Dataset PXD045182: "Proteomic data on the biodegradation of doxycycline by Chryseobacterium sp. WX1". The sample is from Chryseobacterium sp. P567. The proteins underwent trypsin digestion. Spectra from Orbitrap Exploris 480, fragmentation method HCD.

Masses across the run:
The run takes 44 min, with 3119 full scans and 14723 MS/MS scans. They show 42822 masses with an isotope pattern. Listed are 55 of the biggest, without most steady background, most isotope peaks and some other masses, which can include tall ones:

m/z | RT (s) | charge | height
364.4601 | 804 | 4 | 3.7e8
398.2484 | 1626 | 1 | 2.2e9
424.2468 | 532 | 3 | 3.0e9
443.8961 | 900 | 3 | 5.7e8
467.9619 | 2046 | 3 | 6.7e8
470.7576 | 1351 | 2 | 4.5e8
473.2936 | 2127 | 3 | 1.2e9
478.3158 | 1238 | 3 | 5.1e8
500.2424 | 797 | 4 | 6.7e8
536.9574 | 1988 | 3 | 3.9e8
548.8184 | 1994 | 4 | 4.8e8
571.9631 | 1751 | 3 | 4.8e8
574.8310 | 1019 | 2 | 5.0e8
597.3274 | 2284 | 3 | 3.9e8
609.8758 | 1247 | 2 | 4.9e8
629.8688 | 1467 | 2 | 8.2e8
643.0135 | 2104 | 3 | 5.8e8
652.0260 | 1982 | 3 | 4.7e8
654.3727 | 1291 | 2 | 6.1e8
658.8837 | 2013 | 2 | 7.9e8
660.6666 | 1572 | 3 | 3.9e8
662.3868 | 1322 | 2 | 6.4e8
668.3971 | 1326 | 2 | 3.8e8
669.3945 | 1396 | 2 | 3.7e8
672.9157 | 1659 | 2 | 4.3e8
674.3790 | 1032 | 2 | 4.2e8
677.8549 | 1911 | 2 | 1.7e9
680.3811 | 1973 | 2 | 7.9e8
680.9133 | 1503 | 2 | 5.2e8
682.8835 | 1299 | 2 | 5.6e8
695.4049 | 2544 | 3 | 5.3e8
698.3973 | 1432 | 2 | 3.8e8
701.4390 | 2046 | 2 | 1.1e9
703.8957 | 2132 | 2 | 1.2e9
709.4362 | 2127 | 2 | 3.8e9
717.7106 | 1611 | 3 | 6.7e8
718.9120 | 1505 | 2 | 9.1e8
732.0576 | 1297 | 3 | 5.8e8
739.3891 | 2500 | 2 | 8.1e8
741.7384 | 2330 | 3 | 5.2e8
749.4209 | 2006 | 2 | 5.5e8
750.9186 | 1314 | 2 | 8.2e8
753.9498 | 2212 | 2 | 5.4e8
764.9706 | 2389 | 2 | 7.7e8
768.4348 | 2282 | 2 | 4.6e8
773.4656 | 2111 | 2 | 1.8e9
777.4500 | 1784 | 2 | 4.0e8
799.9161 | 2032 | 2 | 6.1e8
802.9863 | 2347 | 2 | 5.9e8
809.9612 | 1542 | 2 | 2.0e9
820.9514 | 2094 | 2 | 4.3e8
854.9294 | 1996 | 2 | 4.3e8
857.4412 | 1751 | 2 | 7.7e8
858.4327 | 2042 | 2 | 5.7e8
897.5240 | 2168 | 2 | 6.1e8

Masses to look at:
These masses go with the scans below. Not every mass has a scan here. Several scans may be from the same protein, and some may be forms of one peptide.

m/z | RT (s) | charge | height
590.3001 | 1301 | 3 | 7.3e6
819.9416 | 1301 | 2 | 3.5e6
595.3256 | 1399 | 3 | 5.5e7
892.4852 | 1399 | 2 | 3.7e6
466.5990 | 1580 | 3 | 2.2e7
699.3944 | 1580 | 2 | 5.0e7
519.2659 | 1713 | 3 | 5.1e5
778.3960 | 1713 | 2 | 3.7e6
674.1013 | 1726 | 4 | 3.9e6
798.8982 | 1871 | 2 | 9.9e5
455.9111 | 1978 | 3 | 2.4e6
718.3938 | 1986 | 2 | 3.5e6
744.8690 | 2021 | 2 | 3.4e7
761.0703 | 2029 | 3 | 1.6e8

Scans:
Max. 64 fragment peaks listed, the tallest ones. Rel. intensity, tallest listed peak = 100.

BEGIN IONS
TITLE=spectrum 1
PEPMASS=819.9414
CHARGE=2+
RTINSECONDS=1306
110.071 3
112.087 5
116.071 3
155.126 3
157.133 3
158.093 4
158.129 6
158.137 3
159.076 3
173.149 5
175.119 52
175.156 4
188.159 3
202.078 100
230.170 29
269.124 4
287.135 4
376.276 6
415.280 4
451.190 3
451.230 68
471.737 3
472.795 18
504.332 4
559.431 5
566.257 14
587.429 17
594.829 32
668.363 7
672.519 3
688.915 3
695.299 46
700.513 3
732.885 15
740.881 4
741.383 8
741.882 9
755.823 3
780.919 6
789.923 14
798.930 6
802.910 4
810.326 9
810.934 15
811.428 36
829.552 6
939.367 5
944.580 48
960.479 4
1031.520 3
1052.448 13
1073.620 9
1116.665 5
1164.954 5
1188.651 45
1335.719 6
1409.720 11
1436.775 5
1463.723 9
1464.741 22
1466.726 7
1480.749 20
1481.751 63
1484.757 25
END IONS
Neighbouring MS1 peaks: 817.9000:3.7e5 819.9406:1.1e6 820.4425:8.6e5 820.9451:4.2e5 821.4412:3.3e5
Top hit: (tmt)-K(tmt)LEDEDFER (99%)
From: N-acetyltransferase (EU348_04430, A0A411DJ96, Chryseobacterium indologenes)
Marked peaks: 175.119 y1, 451.230 y3, 566.257 y4, 695.299 y5, 810.326 y6, 939.367 y7, 1052.448 y8, 587.429 b1, 700.513 b2, 829.552 b3, 944.580 b4, 472.795 b4^2, 1073.620 b5, 1188.651 b6, 594.829 b6^2, 1335.719 b7, 668.363 b7^2, 732.885 b8^2, 158.093 y1-NH3, 287.135 y2-NH3, 559.431 a1, 672.519 a2, 810.934 precursor-H2O^2, 811.428 precursor-NH3^2, 112.087 immonium R-NH3, 230.170 whole tag

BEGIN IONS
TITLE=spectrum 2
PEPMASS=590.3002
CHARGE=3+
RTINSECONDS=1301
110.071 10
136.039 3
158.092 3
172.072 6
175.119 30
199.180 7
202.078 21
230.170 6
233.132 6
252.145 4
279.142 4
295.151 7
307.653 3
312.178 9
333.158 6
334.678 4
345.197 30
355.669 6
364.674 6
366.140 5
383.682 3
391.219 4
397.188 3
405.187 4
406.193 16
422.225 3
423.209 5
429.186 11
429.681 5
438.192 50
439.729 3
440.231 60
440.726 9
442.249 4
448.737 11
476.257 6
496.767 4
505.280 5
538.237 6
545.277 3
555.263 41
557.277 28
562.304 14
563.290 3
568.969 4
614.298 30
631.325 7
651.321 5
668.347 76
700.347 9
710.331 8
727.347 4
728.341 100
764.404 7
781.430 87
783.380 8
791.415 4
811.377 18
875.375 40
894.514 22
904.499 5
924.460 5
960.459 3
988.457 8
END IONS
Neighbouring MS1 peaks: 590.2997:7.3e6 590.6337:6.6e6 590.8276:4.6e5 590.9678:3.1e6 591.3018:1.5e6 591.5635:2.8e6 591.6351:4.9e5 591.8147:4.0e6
Top hit: (tmt)-DPDGNM(ox)ILIDQHR (99%)
From: VOC family protein (EG352_06370, A0AAD0YUK6, Chryseobacterium indologenes)
Marked peaks: 175.119 y1, 312.178 y2, 555.263 y4, 668.347 y5, 334.678 y5^2, 781.430 y6, 391.219 y6^2, 894.514 y7, 345.197 b1, 442.249 b2, 557.277 b3, 614.298 b4, 728.341 b5, 875.375 b6, 988.457 b7, 158.092 y1-NH3, 295.151 y2-NH3, 422.225 y3-H2O, 423.209 y3-NH3, 538.237 y4-NH3, 651.321 y5-NH3, 764.404 y6-NH3, 710.331 b5-H2O, 811.377 b6-CH4SO, 924.460 b7-CH4SO, 700.347 a5, 960.459 a7, 568.969 precursor-CH4SO^3, 172.072 internal GN, 110.071 immonium H, 230.170 whole tag

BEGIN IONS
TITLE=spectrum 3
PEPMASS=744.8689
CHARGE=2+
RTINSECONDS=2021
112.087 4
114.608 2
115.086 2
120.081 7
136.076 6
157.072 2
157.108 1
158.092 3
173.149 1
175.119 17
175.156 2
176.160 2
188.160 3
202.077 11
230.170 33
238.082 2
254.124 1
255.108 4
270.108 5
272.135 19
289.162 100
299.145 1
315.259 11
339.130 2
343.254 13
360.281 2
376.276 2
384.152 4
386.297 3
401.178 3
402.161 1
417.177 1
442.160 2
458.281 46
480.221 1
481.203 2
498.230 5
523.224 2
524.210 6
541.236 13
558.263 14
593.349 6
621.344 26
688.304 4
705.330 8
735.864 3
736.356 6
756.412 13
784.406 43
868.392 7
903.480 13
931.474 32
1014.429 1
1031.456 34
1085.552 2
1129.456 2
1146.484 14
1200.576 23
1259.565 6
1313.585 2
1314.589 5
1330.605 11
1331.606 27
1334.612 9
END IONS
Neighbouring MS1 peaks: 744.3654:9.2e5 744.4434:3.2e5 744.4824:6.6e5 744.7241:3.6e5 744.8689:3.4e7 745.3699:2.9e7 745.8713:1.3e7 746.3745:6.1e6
Top hit: (tmt)-LDYYFPGDNR (99%)
From: Glycoside hydrolase family 97 protein (EU348_09380, A0A411DLZ4, Chryseobacterium indologenes)
Marked peaks: 175.119 y1, 289.162 y2, 558.263 y5, 705.330 y6, 868.392 y7, 1031.456 y8, 1146.484 y9, 343.254 b1, 458.281 b2, 621.344 b3, 784.406 b4, 931.474 b5, 1085.552 b7, 1200.576 b8, 157.108 y1-H2O, 158.092 y1-NH3, 272.135 y2-NH3, 541.236 y5-NH3, 688.304 y6-NH3, 1014.429 y8-NH3, 1129.456 y9-NH3, 315.259 a1, 593.349 a3, 756.412 a4, 903.480 a5, 735.864 precursor-H2O^2, 736.356 precursor-NH3^2, 270.108 internal PGD, 384.152 internal PGDN, 417.177 internal FPGD, 442.160 internal DYY, 112.087 immonium R-NH3, 120.081 immonium F, 136.076 immonium Y, 230.170 whole tag

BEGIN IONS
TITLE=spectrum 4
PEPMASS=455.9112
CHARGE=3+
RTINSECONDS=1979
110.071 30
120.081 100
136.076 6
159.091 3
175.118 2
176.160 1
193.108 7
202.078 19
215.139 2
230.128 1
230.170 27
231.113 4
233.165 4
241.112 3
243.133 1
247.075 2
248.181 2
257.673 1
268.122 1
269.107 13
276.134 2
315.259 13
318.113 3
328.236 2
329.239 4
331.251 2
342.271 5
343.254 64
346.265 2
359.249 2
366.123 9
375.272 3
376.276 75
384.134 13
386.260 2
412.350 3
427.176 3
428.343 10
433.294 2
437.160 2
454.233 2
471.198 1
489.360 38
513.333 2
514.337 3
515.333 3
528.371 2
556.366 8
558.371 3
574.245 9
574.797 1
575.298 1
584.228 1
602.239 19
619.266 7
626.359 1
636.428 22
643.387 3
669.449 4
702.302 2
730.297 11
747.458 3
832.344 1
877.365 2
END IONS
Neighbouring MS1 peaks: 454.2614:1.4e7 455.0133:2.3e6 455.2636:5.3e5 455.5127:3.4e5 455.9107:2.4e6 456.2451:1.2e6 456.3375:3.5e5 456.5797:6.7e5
Top hit: HMDAFQFIK(tmt) (99%)
From: Glycoside hydrolase family 97 protein (EU348_09380, A0A411DLZ4, Chryseobacterium indologenes)
Marked peaks: 376.276 y1, 489.360 y2, 636.428 y3, 269.107 b2, 384.134 b3, 602.239 b5, 730.297 b6, 877.365 b7, 359.249 y1-NH3, 747.458 y4-NH3, 366.123 b3-H2O, 437.160 b4-H2O, 584.228 b5-H2O, 241.112 a2, 574.245 a5, 702.302 a6, 247.075 internal MD, 276.134 internal FQ, 318.113 internal MDA, 110.071 immonium H, 120.081 immonium F, 230.170 whole tag

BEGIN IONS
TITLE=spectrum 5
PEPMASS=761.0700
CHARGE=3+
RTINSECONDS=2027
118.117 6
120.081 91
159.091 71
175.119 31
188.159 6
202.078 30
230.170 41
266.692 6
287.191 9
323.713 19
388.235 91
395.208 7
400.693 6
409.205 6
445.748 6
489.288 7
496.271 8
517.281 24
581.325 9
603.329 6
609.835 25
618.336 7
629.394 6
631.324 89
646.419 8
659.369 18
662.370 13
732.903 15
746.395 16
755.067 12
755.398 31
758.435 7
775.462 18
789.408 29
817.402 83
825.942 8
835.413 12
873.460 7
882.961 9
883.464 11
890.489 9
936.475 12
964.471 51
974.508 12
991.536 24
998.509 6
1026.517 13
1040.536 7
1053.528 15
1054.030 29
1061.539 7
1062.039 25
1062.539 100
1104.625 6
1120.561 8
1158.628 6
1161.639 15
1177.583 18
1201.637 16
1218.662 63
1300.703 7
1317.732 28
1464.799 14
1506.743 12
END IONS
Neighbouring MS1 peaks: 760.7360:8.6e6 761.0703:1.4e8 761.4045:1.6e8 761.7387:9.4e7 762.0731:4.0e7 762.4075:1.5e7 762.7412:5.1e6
Top hit: (tmt)-GTENWFVGGITDENK(tmt)R (99%)
From: Glycoside hydrolase family 97 protein (EU348_09380, A0A411DLZ4, Chryseobacterium indologenes)
Marked peaks: 175.119 y1, 266.692 y2^2, 646.419 y3, 323.713 y3^2, 775.462 y4, 890.489 y5, 445.748 y5^2, 991.536 y6, 496.271 y6^2, 1104.625 y7, 1161.639 y8, 581.325 y8^2, 1218.662 y9, 609.835 y9^2, 1317.732 y10, 659.369 y10^2, 1464.799 y11, 732.903 y11^2, 825.942 y12^2, 882.961 y13^2, 287.191 b1, 388.235 b2, 517.281 b3, 631.324 b4, 817.402 b5, 964.471 b6, 1120.561 b8, 1177.583 b9, 1506.743 b12, 629.394 y3-NH3, 758.435 y4-NH3, 873.460 y5-NH3, 974.508 y6-NH3, 1201.637 y9-NH3, 1300.703 y10-NH3, 489.288 a3, 603.329 a4, 789.408 a5, 936.475 a6, 755.067 precursor-H2O^3, 755.398 precursor-NH3^3, 120.081 immonium F, 159.091 immonium W, 230.170 whole tag, 883.464 y13^2 M+1

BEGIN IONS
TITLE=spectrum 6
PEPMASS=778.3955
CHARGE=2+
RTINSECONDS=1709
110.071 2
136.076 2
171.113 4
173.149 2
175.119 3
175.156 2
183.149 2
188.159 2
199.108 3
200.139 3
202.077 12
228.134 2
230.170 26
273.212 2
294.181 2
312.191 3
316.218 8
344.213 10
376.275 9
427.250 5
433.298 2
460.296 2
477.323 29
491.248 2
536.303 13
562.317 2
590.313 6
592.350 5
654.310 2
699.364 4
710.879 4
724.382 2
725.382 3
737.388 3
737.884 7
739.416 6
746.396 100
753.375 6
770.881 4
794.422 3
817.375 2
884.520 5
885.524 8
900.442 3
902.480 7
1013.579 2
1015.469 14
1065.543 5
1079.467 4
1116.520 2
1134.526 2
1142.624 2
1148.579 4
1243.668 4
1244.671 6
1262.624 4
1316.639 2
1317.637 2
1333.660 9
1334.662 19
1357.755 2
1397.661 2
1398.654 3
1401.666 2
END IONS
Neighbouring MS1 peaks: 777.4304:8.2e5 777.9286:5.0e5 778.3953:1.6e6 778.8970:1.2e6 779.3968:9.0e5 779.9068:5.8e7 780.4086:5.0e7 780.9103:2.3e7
Top hit: (tmt)-NM(ox)YYFDTK(tmt) (99%)
From: Histidine kinase (EU348_11355, A0A411DMZ9, Chryseobacterium indologenes)
Marked peaks: 376.275 y1, 477.323 y2, 592.350 y3, 739.416 y4, 902.480 y5, 1065.543 y6, 344.213 b1, 491.248 b2, 654.310 b3, 817.375 b4, 1079.467 b6, 460.296 y2-NH3, 1148.579 y7-CH4SO, 427.250 b2-CH4SO, 590.313 b3-CH4SO, 753.375 b4-CH4SO, 900.442 b5-CH4SO, 1015.469 b6-CH4SO, 1116.520 b7-CH4SO, 316.218 a1, 746.396 precursor-CH4SO^2, 136.076 immonium Y, 230.170 whole tag

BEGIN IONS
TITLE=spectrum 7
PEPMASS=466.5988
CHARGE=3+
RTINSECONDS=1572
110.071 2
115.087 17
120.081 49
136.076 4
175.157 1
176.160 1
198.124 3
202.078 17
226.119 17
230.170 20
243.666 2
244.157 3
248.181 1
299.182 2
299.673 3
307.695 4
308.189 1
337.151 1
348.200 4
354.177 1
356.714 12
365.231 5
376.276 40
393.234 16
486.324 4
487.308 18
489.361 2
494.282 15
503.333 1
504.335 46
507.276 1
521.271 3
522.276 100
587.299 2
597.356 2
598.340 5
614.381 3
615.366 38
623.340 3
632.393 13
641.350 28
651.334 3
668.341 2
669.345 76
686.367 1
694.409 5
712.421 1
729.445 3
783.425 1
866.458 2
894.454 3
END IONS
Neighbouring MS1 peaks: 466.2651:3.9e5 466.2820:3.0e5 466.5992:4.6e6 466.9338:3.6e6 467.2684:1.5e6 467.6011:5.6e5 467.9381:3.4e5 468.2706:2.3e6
Top hit: (tmt)-YEFPQQK(tmt) (99%)
From: Glycoside hydrolase family 97 protein (EU348_09380, A0A411DLZ4, Chryseobacterium indologenes)
Marked peaks: 376.276 y1, 504.335 y2, 632.393 y3, 729.445 y4, 393.234 b1, 522.276 b2, 669.345 b3, 894.454 b5, 486.324 y2-H2O, 487.308 y2-NH3, 244.157 y2-NH3^2, 614.381 y3-H2O, 615.366 y3-NH3, 308.189 y3-NH3^2, 712.421 y4-NH3, 356.714 y4-NH3^2, 651.334 b3-H2O, 494.282 a2, 641.350 a3, 866.458 a5, 198.124 internal PQ-CO, 226.119 internal PQ, 354.177 internal PQQ, 120.081 immonium F, 136.076 immonium Y, 230.170 whole tag

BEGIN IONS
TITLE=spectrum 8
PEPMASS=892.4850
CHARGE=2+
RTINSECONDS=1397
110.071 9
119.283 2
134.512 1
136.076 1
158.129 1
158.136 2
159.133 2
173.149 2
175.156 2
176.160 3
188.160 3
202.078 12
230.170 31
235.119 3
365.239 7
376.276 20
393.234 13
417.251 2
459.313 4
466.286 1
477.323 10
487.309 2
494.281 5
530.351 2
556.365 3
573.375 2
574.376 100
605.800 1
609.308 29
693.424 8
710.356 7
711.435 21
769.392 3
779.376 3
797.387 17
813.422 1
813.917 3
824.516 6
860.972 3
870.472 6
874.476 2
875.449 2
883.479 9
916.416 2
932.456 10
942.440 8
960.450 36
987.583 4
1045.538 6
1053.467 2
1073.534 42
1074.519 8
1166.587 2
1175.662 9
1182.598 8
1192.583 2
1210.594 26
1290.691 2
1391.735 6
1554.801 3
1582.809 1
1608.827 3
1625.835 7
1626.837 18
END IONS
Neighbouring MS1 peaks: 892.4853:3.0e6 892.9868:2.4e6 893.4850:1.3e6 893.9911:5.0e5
Top hit: (tmt)-YTDTSYIHPTK(tmt) (99%)
From: Glycoside hydrolase family 97 protein (EU348_09380, A0A411DLZ4, Chryseobacterium indologenes)
Marked peaks: 376.276 y1, 477.323 y2, 574.376 y3, 711.435 y4, 824.516 y5, 987.583 y6, 1175.662 y8, 1290.691 y9, 1391.735 y10, 393.234 b1, 494.281 b2, 609.308 b3, 710.356 b4, 797.387 b5, 960.450 b6, 1073.534 b7, 1210.594 b8, 605.800 b8^2, 459.313 y2-H2O, 556.365 y3-H2O, 693.424 y4-H2O, 779.376 b5-H2O, 942.440 b6-H2O, 1192.583 b8-H2O, 365.239 a1, 466.286 a2, 769.392 a5, 932.456 a6, 1045.538 a7, 1182.598 a8, 883.479 precursor-H2O^2, 235.119 internal HP, 110.071 immonium H, 136.076 immonium Y, 230.170 whole tag

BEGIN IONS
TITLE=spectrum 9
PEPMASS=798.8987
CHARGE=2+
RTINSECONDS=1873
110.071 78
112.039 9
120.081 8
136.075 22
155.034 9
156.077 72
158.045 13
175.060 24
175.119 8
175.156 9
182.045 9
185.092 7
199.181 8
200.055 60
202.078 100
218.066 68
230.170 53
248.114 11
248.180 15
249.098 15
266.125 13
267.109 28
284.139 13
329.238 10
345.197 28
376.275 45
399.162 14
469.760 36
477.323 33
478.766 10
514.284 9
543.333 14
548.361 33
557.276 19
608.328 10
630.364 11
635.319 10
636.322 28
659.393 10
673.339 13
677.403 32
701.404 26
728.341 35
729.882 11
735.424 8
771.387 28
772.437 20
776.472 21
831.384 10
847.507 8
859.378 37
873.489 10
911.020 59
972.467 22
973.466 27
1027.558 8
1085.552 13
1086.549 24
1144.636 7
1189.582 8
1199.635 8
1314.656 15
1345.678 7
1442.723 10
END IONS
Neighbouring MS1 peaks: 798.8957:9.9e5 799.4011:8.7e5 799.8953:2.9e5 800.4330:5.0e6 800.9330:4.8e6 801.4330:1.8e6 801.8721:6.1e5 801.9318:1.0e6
Compared with scan 2, this peptide measures about 172.10 Da lighter. Shared peaks include scan 2's b1, b3 and b5.
Top hit: (tmt)-DPDGNMILIDQH (99%)
From: VOC family protein (EG352_06370, A0AAD0YUK6, Chryseobacterium indologenes)
Marked peaks: 156.077 y1, 284.139 y2, 399.162 y3, 345.197 b1, 557.276 b3, 728.341 b5, 859.378 b6, 972.467 b7, 1085.552 b8, 266.125 y2-H2O, 267.109 y2-NH3, 831.384 a6, 110.071 immonium H, 230.170 whole tag, 973.466 b7 M+1

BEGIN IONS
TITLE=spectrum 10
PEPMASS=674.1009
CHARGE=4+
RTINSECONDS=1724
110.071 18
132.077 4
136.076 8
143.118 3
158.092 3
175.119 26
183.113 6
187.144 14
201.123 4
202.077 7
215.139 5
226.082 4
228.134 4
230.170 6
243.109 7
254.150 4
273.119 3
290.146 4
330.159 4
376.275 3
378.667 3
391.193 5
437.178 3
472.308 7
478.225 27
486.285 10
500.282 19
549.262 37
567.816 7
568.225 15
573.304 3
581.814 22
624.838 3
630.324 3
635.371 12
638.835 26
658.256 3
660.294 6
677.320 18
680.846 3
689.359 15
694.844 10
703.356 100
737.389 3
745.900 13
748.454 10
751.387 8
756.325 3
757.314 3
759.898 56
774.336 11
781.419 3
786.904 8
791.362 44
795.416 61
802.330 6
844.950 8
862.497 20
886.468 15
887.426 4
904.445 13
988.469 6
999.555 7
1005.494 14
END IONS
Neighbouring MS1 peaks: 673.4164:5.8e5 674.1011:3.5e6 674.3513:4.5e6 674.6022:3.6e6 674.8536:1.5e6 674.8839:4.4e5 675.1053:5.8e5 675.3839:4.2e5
Top hit: K(tmt)NYINHYNELAVTLNQASTDR (60%); (tmt)-KNYINHYNELAVTLNQASTDR (40%)
From: Glycoside hydrolase family 97 protein (EU348_09380, A0A411DLZ4, Chryseobacterium indologenes)
Marked peaks (best match): 175.119 y1, 290.146 y2, 391.193 y3, 478.225 y4, 549.262 y5, 677.320 y6, 791.362 y7, 904.445 y8, 1005.494 y9, 472.308 b2, 635.371 b3, 748.454 b4, 862.497 b5, 999.555 b6, 500.282 b6^2, 581.814 b7^2, 638.835 b8^2, 703.356 b9^2, 759.898 b10^2, 795.416 b11^2, 844.950 b12^2, 158.092 y1-NH3, 273.119 y2-NH3, 660.294 y6-NH3, 330.159 y6-H2O^2, 774.336 y7-NH3, 887.426 y8-NH3, 988.469 y9-NH3, 573.304 b7-NH3^2, 630.324 b8-NH3^2, 694.844 b9-NH3^2, 751.387 b10-NH3^2, 786.904 b11-NH3^2, 886.468 b13-H2O^2, 183.113 internal VT-H2O, 187.144 internal TL-CO, 201.123 internal VT, 215.139 internal TL, 228.134 internal IN, 243.109 internal NQ, 110.071 immonium H, 136.076 immonium Y, 230.170 whole tag

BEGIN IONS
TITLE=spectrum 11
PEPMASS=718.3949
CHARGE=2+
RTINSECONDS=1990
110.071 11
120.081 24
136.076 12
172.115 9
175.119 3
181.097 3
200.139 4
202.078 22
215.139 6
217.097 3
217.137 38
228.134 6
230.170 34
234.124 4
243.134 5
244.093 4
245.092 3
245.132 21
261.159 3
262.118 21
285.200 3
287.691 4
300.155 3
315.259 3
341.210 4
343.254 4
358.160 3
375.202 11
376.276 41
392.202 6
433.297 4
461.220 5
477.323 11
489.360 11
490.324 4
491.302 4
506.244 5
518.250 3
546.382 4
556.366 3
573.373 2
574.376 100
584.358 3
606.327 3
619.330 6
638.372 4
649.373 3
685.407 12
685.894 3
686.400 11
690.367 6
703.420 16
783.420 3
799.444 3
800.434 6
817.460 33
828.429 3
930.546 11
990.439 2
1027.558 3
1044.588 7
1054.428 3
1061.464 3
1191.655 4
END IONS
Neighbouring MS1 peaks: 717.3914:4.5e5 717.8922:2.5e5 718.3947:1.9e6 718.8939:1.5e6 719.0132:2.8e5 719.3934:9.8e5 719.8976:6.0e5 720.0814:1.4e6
Top hit: MIFNLNEPTK(tmt) (65%); MLFNLNEPTK(tmt) (30%)
From: Glycoside hydrolase family 97 protein (EU348_09380, A0A411DLZ4, Chryseobacterium indologenes)
Marked peaks (best match): 376.276 y1, 477.323 y2, 574.376 y3, 703.420 y4, 817.460 y5, 930.546 y6, 1044.588 y7, 1191.655 y8, 245.132 b2, 392.202 b3, 506.244 b4, 619.330 b5, 556.366 y3-H2O, 685.407 y4-H2O, 799.444 y5-H2O, 800.434 y5-NH3, 1027.558 y7-NH3, 217.137 a2, 200.139 internal NL-CO, 228.134 internal NL, 234.124 internal FN-CO, 244.093 internal NE, 261.159 internal IF, 262.118 internal FN, 375.202 internal IFN, 120.081 immonium F, 230.170 whole tag

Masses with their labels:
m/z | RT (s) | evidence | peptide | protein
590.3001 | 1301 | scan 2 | (tmt)-DPDGNM(ox)ILIDQHR | VOC family protein (A0AAD0YUK6)
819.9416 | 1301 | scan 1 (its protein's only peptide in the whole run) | (tmt)-K(tmt)LEDEDFER | N-acetyltransferase (A0A411DJ96) (rests on one peptide)
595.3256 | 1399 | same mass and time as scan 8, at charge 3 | (tmt)-YTDTSYIHPTK(tmt) | Glycoside hydrolase family 97 protein (A0A411DLZ4)
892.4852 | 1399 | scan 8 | (tmt)-YTDTSYIHPTK(tmt) | Glycoside hydrolase family 97 protein (A0A411DLZ4)
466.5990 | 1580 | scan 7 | (tmt)-YEFPQQK(tmt) | Glycoside hydrolase family 97 protein (A0A411DLZ4)
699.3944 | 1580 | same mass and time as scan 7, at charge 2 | (tmt)-YEFPQQK(tmt) | Glycoside hydrolase family 97 protein (A0A411DLZ4)
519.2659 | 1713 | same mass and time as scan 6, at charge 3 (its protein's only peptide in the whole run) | (tmt)-NM(ox)YYFDTK(tmt) | Histidine kinase (A0A411DMZ9) (rests on one peptide)
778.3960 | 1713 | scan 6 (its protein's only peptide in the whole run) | (tmt)-NM(ox)YYFDTK(tmt) | Histidine kinase (A0A411DMZ9) (rests on one peptide)
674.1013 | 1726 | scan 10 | K(tmt)NYINHYNELAVTLNQASTDR (site uncertain) | Glycoside hydrolase family 97 protein (A0A411DLZ4)
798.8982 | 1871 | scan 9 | (tmt)-DPDGNMILIDQH | VOC family protein (A0AAD0YUK6)
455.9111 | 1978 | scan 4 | HMDAFQFIK(tmt) | Glycoside hydrolase family 97 protein (A0A411DLZ4)
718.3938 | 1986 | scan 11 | MIFNLNEPTK(tmt) (I or L uncertain) | Glycoside hydrolase family 97 protein (A0A411DLZ4)
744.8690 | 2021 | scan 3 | (tmt)-LDYYFPGDNR | Glycoside hydrolase family 97 protein (A0A411DLZ4)
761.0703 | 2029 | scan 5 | (tmt)-GTENWFVGGITDENK(tmt)R | Glycoside hydrolase family 97 protein (A0A411DLZ4)

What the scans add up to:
- Scans 2 and 9: 2 peptides of VOC family protein (EG352_06370, A0AAD0YUK6, Chryseobacterium indologenes). These scans cover residues 111-123 of its 123 residues.
- Scans 3, 4, 5, 7, 8, 10 and 11: 7 peptides of Glycoside hydrolase family 97 protein (EU348_09380, A0A411DLZ4, Chryseobacterium indologenes). These scans cover residues 110-130, 147-153, 298-318, 559-568, 601-609 and 637-652 of its 718 residues.